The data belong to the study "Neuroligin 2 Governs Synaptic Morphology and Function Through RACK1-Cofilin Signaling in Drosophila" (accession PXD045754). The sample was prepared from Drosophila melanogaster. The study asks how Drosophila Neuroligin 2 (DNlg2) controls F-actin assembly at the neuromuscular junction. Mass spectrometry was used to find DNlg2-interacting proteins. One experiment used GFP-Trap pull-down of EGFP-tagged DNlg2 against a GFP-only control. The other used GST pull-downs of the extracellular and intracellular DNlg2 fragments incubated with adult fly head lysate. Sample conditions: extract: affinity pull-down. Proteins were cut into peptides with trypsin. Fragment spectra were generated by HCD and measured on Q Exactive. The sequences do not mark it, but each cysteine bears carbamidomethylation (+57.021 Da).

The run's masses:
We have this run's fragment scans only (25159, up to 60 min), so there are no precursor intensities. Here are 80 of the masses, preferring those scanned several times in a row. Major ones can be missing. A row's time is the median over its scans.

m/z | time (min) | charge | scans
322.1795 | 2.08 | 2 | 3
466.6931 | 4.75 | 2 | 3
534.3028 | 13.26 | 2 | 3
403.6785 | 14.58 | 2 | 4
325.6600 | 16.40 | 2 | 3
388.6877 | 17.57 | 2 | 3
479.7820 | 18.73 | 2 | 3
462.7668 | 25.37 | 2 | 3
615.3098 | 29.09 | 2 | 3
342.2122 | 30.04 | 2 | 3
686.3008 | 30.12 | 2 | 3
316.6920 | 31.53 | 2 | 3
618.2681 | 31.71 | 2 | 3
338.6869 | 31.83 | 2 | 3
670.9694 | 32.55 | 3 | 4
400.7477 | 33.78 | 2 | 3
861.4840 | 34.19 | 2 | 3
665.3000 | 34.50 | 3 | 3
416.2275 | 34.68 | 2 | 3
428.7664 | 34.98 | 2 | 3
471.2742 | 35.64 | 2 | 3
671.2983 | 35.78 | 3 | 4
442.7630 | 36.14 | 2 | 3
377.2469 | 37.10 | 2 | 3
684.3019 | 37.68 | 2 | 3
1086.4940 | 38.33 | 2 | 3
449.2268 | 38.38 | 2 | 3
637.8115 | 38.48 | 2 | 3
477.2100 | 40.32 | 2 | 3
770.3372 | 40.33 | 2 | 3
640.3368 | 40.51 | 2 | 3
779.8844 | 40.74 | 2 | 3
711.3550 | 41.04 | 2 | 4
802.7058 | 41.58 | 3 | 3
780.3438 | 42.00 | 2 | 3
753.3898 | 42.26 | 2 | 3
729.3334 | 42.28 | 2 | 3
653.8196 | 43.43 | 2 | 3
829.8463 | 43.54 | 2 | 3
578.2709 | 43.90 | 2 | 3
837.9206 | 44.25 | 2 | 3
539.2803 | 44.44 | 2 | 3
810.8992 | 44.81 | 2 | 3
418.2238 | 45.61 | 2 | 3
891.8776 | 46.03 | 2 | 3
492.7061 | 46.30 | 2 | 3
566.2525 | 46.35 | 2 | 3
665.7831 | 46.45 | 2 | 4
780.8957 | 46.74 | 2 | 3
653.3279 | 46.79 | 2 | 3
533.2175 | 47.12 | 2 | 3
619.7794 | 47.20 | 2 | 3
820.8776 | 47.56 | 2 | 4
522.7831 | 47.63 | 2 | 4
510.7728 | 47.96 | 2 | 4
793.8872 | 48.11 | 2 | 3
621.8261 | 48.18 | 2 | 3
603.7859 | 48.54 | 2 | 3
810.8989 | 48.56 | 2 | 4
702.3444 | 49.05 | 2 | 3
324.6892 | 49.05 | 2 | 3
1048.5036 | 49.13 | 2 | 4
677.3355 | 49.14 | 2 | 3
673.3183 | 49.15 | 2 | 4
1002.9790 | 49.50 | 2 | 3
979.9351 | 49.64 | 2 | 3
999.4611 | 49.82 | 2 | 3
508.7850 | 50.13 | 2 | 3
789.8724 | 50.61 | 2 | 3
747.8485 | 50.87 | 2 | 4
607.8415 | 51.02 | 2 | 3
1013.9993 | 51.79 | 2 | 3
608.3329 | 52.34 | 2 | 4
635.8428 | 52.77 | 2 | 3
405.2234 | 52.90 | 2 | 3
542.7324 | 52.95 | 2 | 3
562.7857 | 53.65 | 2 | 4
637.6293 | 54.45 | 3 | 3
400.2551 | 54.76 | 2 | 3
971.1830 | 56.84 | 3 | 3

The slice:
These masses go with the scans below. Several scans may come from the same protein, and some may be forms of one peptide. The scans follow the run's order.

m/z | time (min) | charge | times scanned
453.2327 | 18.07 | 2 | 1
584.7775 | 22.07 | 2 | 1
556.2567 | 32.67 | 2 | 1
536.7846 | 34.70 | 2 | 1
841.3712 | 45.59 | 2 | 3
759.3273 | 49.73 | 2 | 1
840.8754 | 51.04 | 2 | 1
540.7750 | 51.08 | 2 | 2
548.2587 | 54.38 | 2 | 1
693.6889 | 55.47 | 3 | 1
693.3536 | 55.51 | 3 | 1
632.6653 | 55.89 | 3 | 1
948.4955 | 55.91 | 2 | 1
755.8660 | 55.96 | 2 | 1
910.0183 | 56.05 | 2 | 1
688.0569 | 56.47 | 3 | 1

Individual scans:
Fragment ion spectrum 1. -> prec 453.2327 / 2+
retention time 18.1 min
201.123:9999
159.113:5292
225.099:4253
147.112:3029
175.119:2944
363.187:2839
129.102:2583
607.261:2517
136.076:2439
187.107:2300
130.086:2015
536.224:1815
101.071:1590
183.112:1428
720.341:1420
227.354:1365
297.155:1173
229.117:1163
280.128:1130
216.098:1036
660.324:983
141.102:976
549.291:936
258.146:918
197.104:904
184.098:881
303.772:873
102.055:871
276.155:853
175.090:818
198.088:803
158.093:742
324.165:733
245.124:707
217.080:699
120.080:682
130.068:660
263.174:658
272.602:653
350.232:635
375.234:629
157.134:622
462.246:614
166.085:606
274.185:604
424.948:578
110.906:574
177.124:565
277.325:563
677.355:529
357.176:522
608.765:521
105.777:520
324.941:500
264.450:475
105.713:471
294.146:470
Likeliest peptide: DLQSVSEK [0.90]; alternatively VEQTTAEK [0.05]
The fragments do not clearly separate these candidates.
Peak annotations (first sequence):
101.071: imm. Q
102.055: imm. E
129.102: y(1)-H2O
130.086: y(1)-NH3
147.112: y(1)
201.123: a(2)
229.117: b(2)
258.146: y(2)-H2O
276.155: y(2)
357.176: b(3)
363.187: y(3)
549.291: y(5)
660.324: y(6)-NH3

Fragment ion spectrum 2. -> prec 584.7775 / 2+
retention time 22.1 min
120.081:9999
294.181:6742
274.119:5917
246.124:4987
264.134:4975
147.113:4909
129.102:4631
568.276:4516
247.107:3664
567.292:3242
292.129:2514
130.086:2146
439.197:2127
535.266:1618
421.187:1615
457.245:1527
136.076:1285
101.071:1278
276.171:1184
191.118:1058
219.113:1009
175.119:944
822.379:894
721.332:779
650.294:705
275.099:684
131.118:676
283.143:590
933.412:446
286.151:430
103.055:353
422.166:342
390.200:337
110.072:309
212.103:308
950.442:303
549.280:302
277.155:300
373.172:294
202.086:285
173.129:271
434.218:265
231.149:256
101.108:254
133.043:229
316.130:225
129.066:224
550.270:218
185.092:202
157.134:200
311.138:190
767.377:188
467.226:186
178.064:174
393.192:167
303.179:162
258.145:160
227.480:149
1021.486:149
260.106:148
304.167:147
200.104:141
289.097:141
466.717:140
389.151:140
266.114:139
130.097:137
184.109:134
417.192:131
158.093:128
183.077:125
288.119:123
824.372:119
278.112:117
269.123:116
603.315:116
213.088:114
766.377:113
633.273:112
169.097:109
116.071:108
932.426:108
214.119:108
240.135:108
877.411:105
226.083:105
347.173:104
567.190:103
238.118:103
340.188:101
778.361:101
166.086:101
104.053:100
Likeliest peptide: FAQTADTMQR [0.90]
Peak annotations:
101.071: imm. Q
104.053: imm. M
120.081: imm. F
158.093: y(1)-NH3
175.119: y(1)
191.118: a(2)
219.113: b(2)
286.151: y(2)-NH3
288.119: int TAD
303.179: y(2)
347.173: b(3)
417.192: y(3)-NH3
434.218: y(3)
466.717: y(8)-H2O^2
535.266: y(4)
633.273: y(5)-NH3
650.294: y(5)
721.332: y(6)
822.379: y(7)
932.426: y(8)-H2O
933.412: y(8)-NH3
950.442: y(8)
1021.486: y(9)

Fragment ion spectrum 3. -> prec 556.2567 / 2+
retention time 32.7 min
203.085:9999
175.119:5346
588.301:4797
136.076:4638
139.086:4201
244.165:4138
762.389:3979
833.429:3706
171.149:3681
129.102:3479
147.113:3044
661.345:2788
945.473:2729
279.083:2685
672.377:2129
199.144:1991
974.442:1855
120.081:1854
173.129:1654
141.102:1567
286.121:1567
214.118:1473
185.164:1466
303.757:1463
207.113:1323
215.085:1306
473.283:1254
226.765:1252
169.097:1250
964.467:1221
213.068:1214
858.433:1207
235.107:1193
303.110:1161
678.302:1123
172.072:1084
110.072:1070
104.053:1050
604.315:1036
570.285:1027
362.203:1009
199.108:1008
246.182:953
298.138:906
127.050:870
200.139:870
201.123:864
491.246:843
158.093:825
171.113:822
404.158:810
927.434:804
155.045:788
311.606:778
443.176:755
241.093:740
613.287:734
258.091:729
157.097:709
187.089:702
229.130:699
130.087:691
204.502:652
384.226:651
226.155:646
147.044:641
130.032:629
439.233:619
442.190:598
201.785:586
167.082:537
Likeliest peptide: M(+15.99)MATGMNIAR [0.95]
Peak annotations:
104.053: imm. M
158.093: y(1)-NH3
175.119: y(1)
215.085: b(2)-CH4SO
229.130: y(2)-NH3
279.083: b(2)
286.121: b(3)-CH4SO
303.110: int GMN
404.158: int TGMN
473.283: y(4)
604.315: y(5)
661.345: y(6)
762.389: y(7)
833.429: y(8)
964.467: y(9)

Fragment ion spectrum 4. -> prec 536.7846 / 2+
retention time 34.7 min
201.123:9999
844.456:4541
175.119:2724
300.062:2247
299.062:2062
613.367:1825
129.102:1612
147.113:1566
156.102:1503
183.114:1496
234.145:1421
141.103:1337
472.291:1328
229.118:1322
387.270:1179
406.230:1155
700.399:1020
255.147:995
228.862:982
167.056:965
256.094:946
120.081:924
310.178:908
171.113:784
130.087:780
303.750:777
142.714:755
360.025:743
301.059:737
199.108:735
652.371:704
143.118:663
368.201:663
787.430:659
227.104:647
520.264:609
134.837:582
Likeliest peptide: DIGSSPELVR [0.99]
Peak annotations:
143.118: int IG-CO
171.113: int IG
175.119: y(1)
199.108: int PE-CO
201.123: a(2)
227.104: int PE
229.118: b(2)
387.270: y(3)
613.367: y(5)
700.399: y(6)
787.430: y(7)
844.456: y(8)

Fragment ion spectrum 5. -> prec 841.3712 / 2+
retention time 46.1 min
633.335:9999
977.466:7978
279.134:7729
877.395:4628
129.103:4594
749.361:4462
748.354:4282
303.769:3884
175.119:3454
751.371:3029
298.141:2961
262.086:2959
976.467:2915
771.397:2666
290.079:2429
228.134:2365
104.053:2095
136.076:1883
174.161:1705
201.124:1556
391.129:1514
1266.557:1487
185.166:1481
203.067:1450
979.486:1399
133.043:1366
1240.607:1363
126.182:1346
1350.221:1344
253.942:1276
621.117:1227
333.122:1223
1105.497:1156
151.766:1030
Likeliest peptide: DSLTCEVEN(+0.98)GGSLGSR [0.90]
Peak annotations:
133.043: imm. C(cam)
175.119: y(1)
203.067: b(2)
298.141: b(3)-H2O
391.129: int TCE
633.335: y(7)
748.354: y(8)
877.395: y(9)
976.467: y(10)
1105.497: y(11)

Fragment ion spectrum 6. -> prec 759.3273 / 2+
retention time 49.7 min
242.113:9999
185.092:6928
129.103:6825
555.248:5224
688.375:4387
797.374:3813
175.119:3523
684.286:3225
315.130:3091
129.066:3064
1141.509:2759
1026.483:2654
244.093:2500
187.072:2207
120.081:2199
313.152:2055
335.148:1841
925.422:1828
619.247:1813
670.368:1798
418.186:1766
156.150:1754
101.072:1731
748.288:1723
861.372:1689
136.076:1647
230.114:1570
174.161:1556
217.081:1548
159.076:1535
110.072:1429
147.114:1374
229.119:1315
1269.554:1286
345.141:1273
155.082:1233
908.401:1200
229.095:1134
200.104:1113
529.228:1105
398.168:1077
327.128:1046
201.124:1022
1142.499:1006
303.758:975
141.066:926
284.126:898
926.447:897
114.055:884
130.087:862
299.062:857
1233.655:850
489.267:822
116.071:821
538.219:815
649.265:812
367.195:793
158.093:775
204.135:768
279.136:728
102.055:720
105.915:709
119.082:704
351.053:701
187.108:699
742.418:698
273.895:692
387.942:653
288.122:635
Likeliest peptide: (+42.01)-AAGADTQLEHM(+15.99)CR [0.98]
Peak annotations:
101.072: imm. Q
102.055: imm. E
110.072: imm. H
114.055: b(1)
158.093: y(1)-NH3
175.119: y(1)
185.092: b(2)
200.104: int AGA
242.113: b(3)
244.093: int GAD
288.122: int ADT
313.152: b(4)
315.130: int AGAD
327.128: int DTQ-H2O
335.148: y(2)
345.141: int DTQ
418.186: y(3)-CH4SO
529.228: b(6)
555.248: y(4)-CH4SO
619.247: y(4)
684.286: y(5)-CH4SO
748.288: y(5)
797.374: y(6)-CH4SO
861.372: y(6)
1026.483: y(8)-CH4SO
1141.509: y(9)-CH4SO

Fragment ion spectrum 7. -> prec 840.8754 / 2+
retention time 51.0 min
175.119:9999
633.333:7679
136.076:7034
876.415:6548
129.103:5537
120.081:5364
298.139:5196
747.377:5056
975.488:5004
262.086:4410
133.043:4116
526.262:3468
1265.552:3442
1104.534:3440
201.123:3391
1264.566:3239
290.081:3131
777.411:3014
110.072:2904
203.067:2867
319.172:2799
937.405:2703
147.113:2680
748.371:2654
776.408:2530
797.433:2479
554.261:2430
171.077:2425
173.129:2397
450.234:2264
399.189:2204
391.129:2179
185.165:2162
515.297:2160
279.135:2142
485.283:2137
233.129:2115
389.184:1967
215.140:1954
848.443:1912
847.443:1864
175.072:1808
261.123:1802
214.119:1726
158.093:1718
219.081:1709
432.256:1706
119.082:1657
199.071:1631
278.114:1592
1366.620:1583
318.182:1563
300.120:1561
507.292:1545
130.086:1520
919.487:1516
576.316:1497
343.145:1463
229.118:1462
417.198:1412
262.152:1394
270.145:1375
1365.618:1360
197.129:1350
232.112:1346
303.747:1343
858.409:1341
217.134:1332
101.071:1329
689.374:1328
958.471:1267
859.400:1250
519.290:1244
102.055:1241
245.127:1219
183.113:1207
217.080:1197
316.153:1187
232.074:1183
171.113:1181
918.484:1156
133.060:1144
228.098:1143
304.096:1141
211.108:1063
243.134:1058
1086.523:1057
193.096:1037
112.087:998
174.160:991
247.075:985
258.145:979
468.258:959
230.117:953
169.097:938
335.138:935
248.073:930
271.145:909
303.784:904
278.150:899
Relative to scan 5, this peptide measures about 0.99 Da lighter. Shared peaks include that scan's b(2), y(1) and y(7). Shifted by that mass: that scan's y(8) to 747.377, y(9) to 876.415, y(10) to 975.488.
Likeliest peptide: DSLTCEVENGGSLGSR [0.99]
Peak annotations:
102.055: imm. E
112.087: imm. R-NH3
133.043: imm. C(cam)
158.093: y(1)-NH3
175.072: a(2)
175.119: y(1)
203.067: b(2)
245.127: y(2)-NH3
258.145: int GSL
262.152: y(2)
298.139: b(3)-H2O
316.153: b(3)
319.172: y(3)
391.129: int TCE
399.189: b(4)-H2O
417.198: b(4)
432.256: y(4)
519.290: y(5)
576.316: y(6)
633.333: y(7)
747.377: y(8)
858.409: y(9)-H2O
859.400: y(9)-NH3
876.415: y(9)
958.471: y(10)-NH3
975.488: y(10)
1086.523: y(11)-H2O
1104.534: y(11)
1264.566: y(12)
1365.618: y(13)
1366.620: y(13) iso1

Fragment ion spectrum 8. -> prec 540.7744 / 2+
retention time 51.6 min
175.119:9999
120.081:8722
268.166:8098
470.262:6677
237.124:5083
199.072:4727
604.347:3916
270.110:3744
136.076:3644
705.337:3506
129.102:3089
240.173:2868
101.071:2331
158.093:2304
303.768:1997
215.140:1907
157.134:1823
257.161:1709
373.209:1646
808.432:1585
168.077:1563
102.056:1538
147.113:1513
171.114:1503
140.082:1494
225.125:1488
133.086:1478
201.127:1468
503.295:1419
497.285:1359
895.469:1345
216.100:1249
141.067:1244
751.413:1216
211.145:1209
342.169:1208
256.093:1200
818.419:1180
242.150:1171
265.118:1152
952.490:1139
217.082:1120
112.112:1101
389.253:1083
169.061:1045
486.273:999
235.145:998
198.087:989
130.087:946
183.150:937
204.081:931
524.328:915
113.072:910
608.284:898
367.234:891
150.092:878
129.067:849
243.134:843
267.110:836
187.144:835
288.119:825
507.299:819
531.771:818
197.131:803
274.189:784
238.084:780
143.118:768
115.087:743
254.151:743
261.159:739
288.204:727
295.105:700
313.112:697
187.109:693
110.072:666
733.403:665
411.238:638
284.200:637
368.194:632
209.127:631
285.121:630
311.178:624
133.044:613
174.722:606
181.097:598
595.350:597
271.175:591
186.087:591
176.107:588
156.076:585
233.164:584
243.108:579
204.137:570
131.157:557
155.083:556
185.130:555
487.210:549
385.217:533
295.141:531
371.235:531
Likeliest peptide: QGSGFTNTIR [0.99]
Peak annotations:
101.071: a(1)
120.081: imm. F
158.093: a(2)
168.077: b(2)-H2O
169.061: b(2)-NH3
175.119: y(1)
186.087: b(2)
256.093: b(3)-NH3
271.175: y(2)-NH3
288.204: y(2)
313.112: b(4)-NH3
389.253: y(3)
486.273: y(4)-NH3
503.295: y(4)
531.771: p-H2O^2
604.347: y(5)
733.403: y(6)-H2O
751.413: y(6)
808.432: y(7)
895.469: y(8)
952.490: y(9)

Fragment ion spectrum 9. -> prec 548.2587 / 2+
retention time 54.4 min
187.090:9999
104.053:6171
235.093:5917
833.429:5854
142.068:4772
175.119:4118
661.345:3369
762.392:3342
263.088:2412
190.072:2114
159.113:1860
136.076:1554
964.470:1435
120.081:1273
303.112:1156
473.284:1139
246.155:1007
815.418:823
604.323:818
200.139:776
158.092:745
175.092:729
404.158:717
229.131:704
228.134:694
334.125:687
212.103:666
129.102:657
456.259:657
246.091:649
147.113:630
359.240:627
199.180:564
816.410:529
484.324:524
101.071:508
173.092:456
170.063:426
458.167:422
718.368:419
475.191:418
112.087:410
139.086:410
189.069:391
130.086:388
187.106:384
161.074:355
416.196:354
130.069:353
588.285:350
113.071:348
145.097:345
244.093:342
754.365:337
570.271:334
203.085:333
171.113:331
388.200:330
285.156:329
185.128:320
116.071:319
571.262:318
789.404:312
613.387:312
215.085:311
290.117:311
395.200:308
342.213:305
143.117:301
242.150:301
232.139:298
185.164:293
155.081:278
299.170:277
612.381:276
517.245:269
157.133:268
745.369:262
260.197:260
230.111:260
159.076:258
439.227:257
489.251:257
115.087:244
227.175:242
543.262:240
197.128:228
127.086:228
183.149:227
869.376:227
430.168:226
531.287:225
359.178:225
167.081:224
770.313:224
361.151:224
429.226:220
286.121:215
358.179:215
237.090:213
Against scan 3, this peptide measures about 16.00 Da lighter. Recurring here: that scan's y(1), y(4), y(5), y(6), y(7), y(8) and y(9). Shifted by that mass: that scan's b(2) to 263.088.
Likeliest peptide: MMATGMNIAR [0.99]
Peak annotations:
104.053: imm. M
112.087: imm. R-NH3
145.097: int AT-CO
155.081: int AT-H2O
157.133: int IA-CO
158.092: y(1)-NH3
159.076: int TG
161.074: int GM-CO
173.092: int AT
175.119: y(1)
185.128: int IA
189.069: int GM
200.139: int NI-CO
203.085: int MA
212.103: int ATG-H2O
228.134: int NI
229.131: y(2)-NH3
230.111: int ATG
235.093: a(2)
246.091: int MN
246.155: y(2)
263.088: b(2)
290.117: int TGM
299.170: int NIA
303.112: int GMN
334.125: b(3)
342.213: y(3)-NH3
359.240: y(3)
361.151: int MATG
404.158: int TGMN
416.196: int GMNI
456.259: y(4)-NH3
473.284: y(4)
604.323: y(5)
661.345: y(6)
745.369: y(7)-NH3
762.392: y(7)
815.418: y(8)-H2O
816.410: y(8)-NH3
833.429: y(8)
964.470: y(9)

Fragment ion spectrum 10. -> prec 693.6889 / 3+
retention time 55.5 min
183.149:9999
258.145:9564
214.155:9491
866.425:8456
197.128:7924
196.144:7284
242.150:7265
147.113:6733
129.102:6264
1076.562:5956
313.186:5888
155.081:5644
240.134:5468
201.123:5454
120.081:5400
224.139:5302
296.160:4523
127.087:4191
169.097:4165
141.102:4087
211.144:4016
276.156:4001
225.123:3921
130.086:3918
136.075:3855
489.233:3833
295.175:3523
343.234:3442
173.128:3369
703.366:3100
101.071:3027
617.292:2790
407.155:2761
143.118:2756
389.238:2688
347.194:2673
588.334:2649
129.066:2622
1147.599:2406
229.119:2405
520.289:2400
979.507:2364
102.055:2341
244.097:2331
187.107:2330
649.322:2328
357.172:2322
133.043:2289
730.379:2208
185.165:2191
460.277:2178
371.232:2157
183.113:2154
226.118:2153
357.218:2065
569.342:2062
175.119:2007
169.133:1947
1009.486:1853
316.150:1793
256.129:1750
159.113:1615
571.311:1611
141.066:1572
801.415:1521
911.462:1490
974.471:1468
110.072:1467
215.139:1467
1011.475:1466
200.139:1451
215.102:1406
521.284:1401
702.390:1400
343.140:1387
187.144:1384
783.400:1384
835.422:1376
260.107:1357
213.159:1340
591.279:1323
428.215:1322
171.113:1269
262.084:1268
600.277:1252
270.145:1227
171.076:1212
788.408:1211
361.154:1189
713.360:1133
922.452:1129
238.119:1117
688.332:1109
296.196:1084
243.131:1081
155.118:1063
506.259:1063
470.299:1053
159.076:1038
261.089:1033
Likeliest peptide: LSGIVCTIGPASSSVEMLEK via the M+1 peak [0.99]
Peak annotations:
102.055: imm. E
129.102: y(1)-H2O
130.086: y(1)-NH3
133.043: imm. C(cam)
147.113: y(1)
173.128: a(2)
183.113: b(2)-H2O
201.123: b(2)
226.118: int GPA
238.119: int PAS-H2O
240.134: b(3)-H2O
256.129: int PAS
258.145: b(3)
276.156: y(2)
316.150: int SVE
343.234: a(4)
361.154: int VCT
371.232: b(4)
389.238: y(3)
470.299: b(5)
649.322: y(5)
713.360: b(7)-H2O
730.379: y(6)-H2O
835.422: y(7)
922.452: y(8)
974.471: y(19)-NH3^2
1009.486: y(9)

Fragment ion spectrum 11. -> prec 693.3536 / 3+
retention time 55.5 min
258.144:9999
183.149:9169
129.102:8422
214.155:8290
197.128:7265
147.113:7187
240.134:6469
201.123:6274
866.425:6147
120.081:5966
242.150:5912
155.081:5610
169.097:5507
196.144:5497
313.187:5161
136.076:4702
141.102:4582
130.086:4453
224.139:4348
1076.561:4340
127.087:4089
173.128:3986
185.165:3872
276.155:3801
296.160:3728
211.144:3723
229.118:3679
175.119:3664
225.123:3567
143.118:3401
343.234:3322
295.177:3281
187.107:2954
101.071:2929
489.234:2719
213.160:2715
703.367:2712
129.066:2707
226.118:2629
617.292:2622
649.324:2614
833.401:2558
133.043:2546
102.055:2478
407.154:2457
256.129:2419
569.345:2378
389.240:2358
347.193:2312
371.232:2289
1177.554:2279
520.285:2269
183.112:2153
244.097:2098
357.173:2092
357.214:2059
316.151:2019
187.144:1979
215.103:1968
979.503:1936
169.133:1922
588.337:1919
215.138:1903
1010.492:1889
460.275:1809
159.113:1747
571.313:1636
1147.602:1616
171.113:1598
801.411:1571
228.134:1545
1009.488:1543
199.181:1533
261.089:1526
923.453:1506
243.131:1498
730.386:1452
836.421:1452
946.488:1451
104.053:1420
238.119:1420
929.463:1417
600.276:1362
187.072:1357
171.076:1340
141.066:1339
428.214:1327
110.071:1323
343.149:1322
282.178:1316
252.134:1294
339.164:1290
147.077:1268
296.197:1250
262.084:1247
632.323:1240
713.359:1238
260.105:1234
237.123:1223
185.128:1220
Likeliest peptide: LSGIVCTIGPASSSVEMLEK [0.99]
Peak annotations:
102.055: imm. E
104.053: imm. M
129.102: y(1)-H2O
130.086: y(1)-NH3
133.043: imm. C(cam)
147.113: y(1)
173.128: a(2)
183.112: b(2)-H2O
201.123: b(2)
226.118: int GPA
238.119: int PAS-H2O
240.134: b(3)-H2O
252.134: y(4)-NH3^2
256.129: int PAS
258.144: b(3)
276.155: y(2)
316.151: int SVE
343.234: a(4)
357.214: int SGIV
371.232: b(4)
389.240: y(3)
520.285: y(4)
649.324: y(5)
713.359: b(7)-H2O
730.386: y(6)-H2O
1009.488: y(9)
1010.492: y(9) iso1

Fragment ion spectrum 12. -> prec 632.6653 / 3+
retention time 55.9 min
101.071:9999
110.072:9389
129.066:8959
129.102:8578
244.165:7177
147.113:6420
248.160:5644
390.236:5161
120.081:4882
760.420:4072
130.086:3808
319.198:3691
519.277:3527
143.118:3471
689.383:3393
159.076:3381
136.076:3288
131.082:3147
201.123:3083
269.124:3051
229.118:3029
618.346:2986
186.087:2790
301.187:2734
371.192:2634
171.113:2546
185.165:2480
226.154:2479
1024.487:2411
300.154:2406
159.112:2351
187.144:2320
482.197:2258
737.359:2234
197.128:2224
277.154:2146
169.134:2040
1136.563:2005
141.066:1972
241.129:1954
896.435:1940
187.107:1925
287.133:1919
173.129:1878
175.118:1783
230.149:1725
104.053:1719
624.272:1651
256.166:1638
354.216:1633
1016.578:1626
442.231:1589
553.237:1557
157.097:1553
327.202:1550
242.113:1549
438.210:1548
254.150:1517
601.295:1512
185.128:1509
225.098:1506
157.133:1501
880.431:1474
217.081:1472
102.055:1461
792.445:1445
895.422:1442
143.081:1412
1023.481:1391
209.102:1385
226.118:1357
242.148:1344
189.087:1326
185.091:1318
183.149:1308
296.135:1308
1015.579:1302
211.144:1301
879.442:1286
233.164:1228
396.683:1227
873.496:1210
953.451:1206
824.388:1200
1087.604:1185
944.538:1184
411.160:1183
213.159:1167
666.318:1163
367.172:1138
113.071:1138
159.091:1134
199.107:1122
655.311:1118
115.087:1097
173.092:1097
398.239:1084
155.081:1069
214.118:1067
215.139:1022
Likeliest peptide: GAGTIDASHAAAIAAVEAATK [0.99]
Peak annotations:
101.071: a(2)
102.055: imm. E
110.072: imm. H
129.066: b(2)
129.102: y(1)-H2O
130.086: y(1)-NH3
147.113: y(1)
186.087: b(3)
187.107: y(4)-NH3^2
214.118: int AAA
230.149: y(2)-H2O
242.148: int AAV
248.160: y(2)
256.166: int AAI
269.124: b(4)-H2O
287.133: b(4)
296.135: int ASH
300.154: int IDA
301.187: y(3)-H2O
319.198: y(3)
327.202: int AAAI
367.172: int ASHA
371.192: int AAVE
390.236: y(4)
396.683: b(9)-H2O^2
411.160: int DASH
519.277: y(5)
618.346: y(6)
655.311: b(8)-H2O
689.383: y(7)
760.420: y(8)
873.496: y(9)
944.538: y(10)
1015.579: y(11)
1016.578: y(11) iso1
1023.481: b(12)
1136.563: b(13)

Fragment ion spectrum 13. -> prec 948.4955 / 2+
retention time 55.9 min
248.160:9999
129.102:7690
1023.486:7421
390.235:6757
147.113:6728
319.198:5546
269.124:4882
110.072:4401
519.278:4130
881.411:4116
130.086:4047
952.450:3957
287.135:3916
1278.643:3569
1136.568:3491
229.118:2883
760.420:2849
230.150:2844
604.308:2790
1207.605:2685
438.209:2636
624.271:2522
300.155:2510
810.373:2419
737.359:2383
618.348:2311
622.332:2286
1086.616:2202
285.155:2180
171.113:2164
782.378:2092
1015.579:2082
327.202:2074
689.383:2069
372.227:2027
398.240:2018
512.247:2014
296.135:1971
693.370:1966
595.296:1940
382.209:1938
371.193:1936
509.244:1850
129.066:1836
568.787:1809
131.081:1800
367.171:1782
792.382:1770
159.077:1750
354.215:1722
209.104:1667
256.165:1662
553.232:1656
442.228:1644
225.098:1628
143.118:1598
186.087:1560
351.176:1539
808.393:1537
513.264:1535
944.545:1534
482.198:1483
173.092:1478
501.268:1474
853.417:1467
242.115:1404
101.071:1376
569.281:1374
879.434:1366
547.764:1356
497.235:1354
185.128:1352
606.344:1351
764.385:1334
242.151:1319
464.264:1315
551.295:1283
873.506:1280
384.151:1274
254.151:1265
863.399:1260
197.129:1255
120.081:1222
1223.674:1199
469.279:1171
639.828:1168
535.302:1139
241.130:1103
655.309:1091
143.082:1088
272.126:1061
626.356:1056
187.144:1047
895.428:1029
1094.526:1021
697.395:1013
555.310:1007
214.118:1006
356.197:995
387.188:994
Same neutral mass as scan 12, in a different charge state and at about the same time. Shared peaks include that scan's y(4), y(5), y(6), y(7), y(8), y(9), y(10) and y(11).
Likeliest peptide: GAGTIDASHAAAIAAVEAATK [0.99]
Peak annotations:
101.071: a(2)
110.072: imm. H
129.066: b(2)
129.102: y(1)-H2O
130.086: y(1)-NH3
131.081: int GT-CO
143.082: int AA
143.118: int AV-CO
147.113: y(1)
159.077: int GT
171.113: int AV
173.092: int AT
185.128: int AI
186.087: b(3)
209.104: int HA
214.118: int AAA
225.098: int SH
229.118: int ID
230.150: y(2)-H2O
242.151: int AAV
248.160: y(2)
256.165: int AAI
269.124: b(4)-H2O
272.126: int EAA
287.135: b(4)
296.135: int ASH
300.155: int IDA
319.198: y(3)
327.202: int AAAI
351.176: int HAAA
367.171: int ASHA
371.193: int AAVE
372.227: y(4)-H2O
382.209: b(5)-H2O
387.188: int GTID
390.235: y(4)
464.264: y(10)-NH3^2
497.235: b(6)-H2O
501.268: y(5)-H2O
512.247: b(12)^2
519.278: y(5)
535.302: y(12)-NH3^2
568.787: b(13)^2
595.296: b(14)-H2O^2
604.308: b(14)^2
618.348: y(6)
639.828: b(15)^2
655.309: b(8)-H2O
689.383: y(7)
760.420: y(8)
782.378: a(9)
810.373: b(9)
853.417: a(10)
863.399: b(10)-H2O
873.506: y(9)
881.411: b(10)
944.545: y(10)
952.450: b(11)
1015.579: y(11)
1023.486: b(12)
1086.616: y(12)
1136.568: b(13)
1207.605: b(14)
1223.674: y(13)
1278.643: b(15)

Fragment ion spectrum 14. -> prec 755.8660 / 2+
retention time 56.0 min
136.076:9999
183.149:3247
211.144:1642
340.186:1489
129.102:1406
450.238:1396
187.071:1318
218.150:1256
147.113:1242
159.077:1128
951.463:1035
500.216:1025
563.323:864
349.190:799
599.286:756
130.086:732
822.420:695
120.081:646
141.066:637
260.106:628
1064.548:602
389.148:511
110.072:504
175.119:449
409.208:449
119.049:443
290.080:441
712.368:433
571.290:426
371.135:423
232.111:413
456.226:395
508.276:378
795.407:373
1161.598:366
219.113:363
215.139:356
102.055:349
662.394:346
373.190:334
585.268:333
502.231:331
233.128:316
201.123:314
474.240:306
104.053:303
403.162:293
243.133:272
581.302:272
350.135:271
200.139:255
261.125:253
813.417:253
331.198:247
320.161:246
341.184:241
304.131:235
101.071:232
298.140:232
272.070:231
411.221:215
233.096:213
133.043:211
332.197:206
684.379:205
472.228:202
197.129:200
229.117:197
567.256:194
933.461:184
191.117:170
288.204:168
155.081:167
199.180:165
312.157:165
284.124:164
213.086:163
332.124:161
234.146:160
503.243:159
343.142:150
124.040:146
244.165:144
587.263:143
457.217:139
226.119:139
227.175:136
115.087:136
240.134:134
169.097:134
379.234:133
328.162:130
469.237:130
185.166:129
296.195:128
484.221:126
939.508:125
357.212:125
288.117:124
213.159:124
Likeliest peptide: GEYPLECVLTMAK [0.99]
Peak annotations:
102.055: imm. E
104.053: imm. M
129.102: y(1)-H2O
130.086: y(1)-NH3
133.043: imm. C(cam)
136.076: imm. Y
147.113: y(1)
159.077: a(2)
183.149: int PL-CO
185.166: int VL-CO
187.071: b(2)
197.129: int LT-H2O
200.139: y(2)-H2O
201.123: y(2)-NH3
211.144: int PL
213.159: int VL
215.139: int LT
218.150: y(2)
232.111: int CV-CO
233.096: int TM
233.128: int YP-CO
243.133: int LE
260.106: int CV
261.125: int YP
272.070: int EC-H2O
290.080: int EC
304.131: int TMA
332.124: b(3)-H2O
340.186: int PLE
349.190: y(3)
350.135: b(3)
371.135: int ECV-H2O
373.190: int CVL
389.148: int ECV
403.162: int LEC
450.238: y(4)
474.240: int CVLT
500.216: int PLEC
502.231: int LECV
563.323: y(5)
581.302: y(10)^2
599.286: int PLECV
662.394: y(6)
712.368: int PLECVL
822.420: y(7)
933.461: y(8)-H2O
951.463: y(8)
1064.548: y(9)
1161.598: y(10)

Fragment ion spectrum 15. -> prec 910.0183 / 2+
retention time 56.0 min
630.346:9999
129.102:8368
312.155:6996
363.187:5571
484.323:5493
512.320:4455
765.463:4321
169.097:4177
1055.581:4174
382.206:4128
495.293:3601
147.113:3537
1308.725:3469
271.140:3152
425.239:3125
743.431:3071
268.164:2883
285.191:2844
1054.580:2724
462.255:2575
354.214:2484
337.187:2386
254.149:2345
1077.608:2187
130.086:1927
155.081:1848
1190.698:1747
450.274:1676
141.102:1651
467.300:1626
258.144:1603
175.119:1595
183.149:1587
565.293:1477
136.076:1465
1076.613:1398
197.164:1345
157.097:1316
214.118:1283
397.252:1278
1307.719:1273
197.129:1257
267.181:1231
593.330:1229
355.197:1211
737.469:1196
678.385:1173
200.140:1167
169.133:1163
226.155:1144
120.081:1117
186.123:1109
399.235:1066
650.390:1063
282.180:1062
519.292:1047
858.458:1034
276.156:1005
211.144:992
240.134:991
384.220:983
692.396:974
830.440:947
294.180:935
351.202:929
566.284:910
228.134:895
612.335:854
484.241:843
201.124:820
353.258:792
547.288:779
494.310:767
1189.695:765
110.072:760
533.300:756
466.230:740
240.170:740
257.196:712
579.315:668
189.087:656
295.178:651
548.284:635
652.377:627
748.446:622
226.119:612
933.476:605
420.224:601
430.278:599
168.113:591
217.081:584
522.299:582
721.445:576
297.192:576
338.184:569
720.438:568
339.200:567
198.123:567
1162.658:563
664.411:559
Likeliest peptide: KGVNLPGVPVDLPAVSEK [0.99]
Peak annotations:
129.102: y(1)-H2O
130.086: y(1)-NH3
147.113: y(1)
155.081: int PG
157.097: int GV
168.113: b(2)-H2O
169.097: b(2)-NH3
169.133: int VP-CO
183.149: int LP-CO
186.123: b(2)
189.087: int SE-CO
197.129: int VP
200.140: int NL-CO
211.144: int LP
214.118: int VN
217.081: int SE
228.134: int NL
254.149: int PGV
257.196: a(3)
258.144: y(2)-H2O
267.181: b(3)-H2O
268.164: b(3)-NH3
271.140: int GVN
276.156: y(2)
282.180: int LPA
285.191: b(3)
312.155: int PVD
351.202: int PGVP
355.197: int PAVS
363.187: y(3)
382.206: b(4)-NH3
399.235: b(4)
425.239: int PVDL
450.274: int PGVPV
462.255: y(4)
484.241: int PAVSE
484.323: a(5)
494.310: b(5)-H2O
495.293: b(5)-NH3
512.320: b(5)
593.330: int PVDLPA
612.335: y(6)-H2O
630.346: y(6)
737.469: a(8)
743.431: y(7)
765.463: b(8)
858.458: y(8)
1054.580: y(10)
1076.613: b(11)
1189.695: b(12)
1307.719: y(13)

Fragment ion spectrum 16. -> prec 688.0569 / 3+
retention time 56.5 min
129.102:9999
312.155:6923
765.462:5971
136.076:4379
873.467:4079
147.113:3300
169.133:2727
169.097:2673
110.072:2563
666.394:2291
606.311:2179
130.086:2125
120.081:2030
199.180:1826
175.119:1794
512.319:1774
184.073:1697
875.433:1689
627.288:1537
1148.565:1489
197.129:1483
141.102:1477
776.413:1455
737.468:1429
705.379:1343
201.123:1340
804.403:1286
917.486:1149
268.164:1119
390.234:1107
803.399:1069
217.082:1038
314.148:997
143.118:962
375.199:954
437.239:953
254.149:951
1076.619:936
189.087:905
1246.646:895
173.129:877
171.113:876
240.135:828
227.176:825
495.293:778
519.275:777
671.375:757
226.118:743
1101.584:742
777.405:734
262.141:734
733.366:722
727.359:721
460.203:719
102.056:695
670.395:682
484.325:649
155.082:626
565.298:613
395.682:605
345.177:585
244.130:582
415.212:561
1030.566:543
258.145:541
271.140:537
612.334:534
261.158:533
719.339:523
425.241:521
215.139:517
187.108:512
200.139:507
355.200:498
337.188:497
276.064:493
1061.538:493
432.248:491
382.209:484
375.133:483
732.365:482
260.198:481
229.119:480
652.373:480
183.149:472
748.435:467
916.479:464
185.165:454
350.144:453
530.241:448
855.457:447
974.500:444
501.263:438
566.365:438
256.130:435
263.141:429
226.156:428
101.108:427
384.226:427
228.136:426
Relative to scan 15, this peptide measures about 243.13 Da heavier. The peaks in common include scan 15's b(5), b(8), b(11) and y(1). Shifted by that mass: scan 15's y(2) to 519.275 (y(4) here), y(3) to 606.311 (y(5) here), y(4) to 705.379 (y(6) here), y(6) to 873.467 (y(8) here), y(8) to 1101.584 (y(10) here).
Likeliest peptide: KGVNLPGVPVDLPAVSEKDK [0.99]
Peak annotations:
101.108: a(1)
102.056: imm. E
129.102: y(1)-H2O
130.086: y(1)-NH3
147.113: y(1)
169.097: b(2)-NH3
187.108: y(3)-NH3^2
240.135: int AVS-H2O
244.130: y(2)-H2O
254.149: int PGV
258.145: int AVS
262.141: y(2)
268.164: b(3)-NH3
271.140: int GVN
312.155: int PVD
345.177: int SEK
355.200: int PAVS
382.209: b(4)-NH3
384.226: int GVNL
390.234: y(3)
425.241: int PVDL
437.239: y(8)^2
460.203: int SEKD
484.325: a(5)
495.293: b(5)-NH3
501.263: y(4)-H2O
512.319: b(5)
519.275: y(4)
565.298: int PGVPVD
606.311: y(5)
612.334: int PAVSEK
666.394: b(7)
670.395: b(14)-H2O^2
705.379: y(6)
737.468: a(8)
748.435: b(8)-NH3
765.462: b(8)
776.413: y(7)
855.457: y(8)-H2O
873.467: y(8)
1076.619: b(11)
1101.584: y(10)

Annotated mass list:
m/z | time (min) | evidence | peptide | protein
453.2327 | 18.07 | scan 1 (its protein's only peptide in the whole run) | DLQSVSEK | GH11066p (Q9VBS3) (rests on one peptide)
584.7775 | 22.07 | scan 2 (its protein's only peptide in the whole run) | FAQTADTMQR | CG2691 (rests on one peptide)
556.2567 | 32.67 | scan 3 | M(+15.99)MATGMNIAR | Pyk
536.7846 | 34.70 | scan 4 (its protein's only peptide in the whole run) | DIGSSPELVR | Elongation of very long chain fatty acids protein (Q8SXD1) (rests on one peptide)
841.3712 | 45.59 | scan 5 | DSLTCEVEN(+0.98)GGSLGSR | Pyk
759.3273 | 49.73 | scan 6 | (+42.01)-AAGADTQLEHM(+15.99)CR | Pyk
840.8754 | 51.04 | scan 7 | DSLTCEVENGGSLGSR | Pyk
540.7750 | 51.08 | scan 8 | QGSGFTNTIR | Pyk
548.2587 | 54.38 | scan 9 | MMATGMNIAR | Pyk
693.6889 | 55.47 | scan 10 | LSGIVCTIGPASSSVEMLEK via the M+1 peak | Pyk
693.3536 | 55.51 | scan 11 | LSGIVCTIGPASSSVEMLEK | Pyk
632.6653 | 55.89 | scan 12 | GAGTIDASHAAAIAAVEAATK | Pyk
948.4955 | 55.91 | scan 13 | GAGTIDASHAAAIAAVEAATK | Pyk
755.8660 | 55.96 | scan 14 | GEYPLECVLTMAK | Pyk
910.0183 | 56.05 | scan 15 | KGVNLPGVPVDLPAVSEK | Pyk
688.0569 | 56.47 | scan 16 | KGVNLPGVPVDLPAVSEKDK | Pyk

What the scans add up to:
- Scans 3, 5, 6, 7, 8, 9, 10, 11, 12, 13, 14, 15 and 16: 9 peptides of Pyruvate kinase (Pyk, O62619). These scans cover residues 23-35, 47-76, 194-229, 371-383, 404-424 and 519-528 of its 533 residues.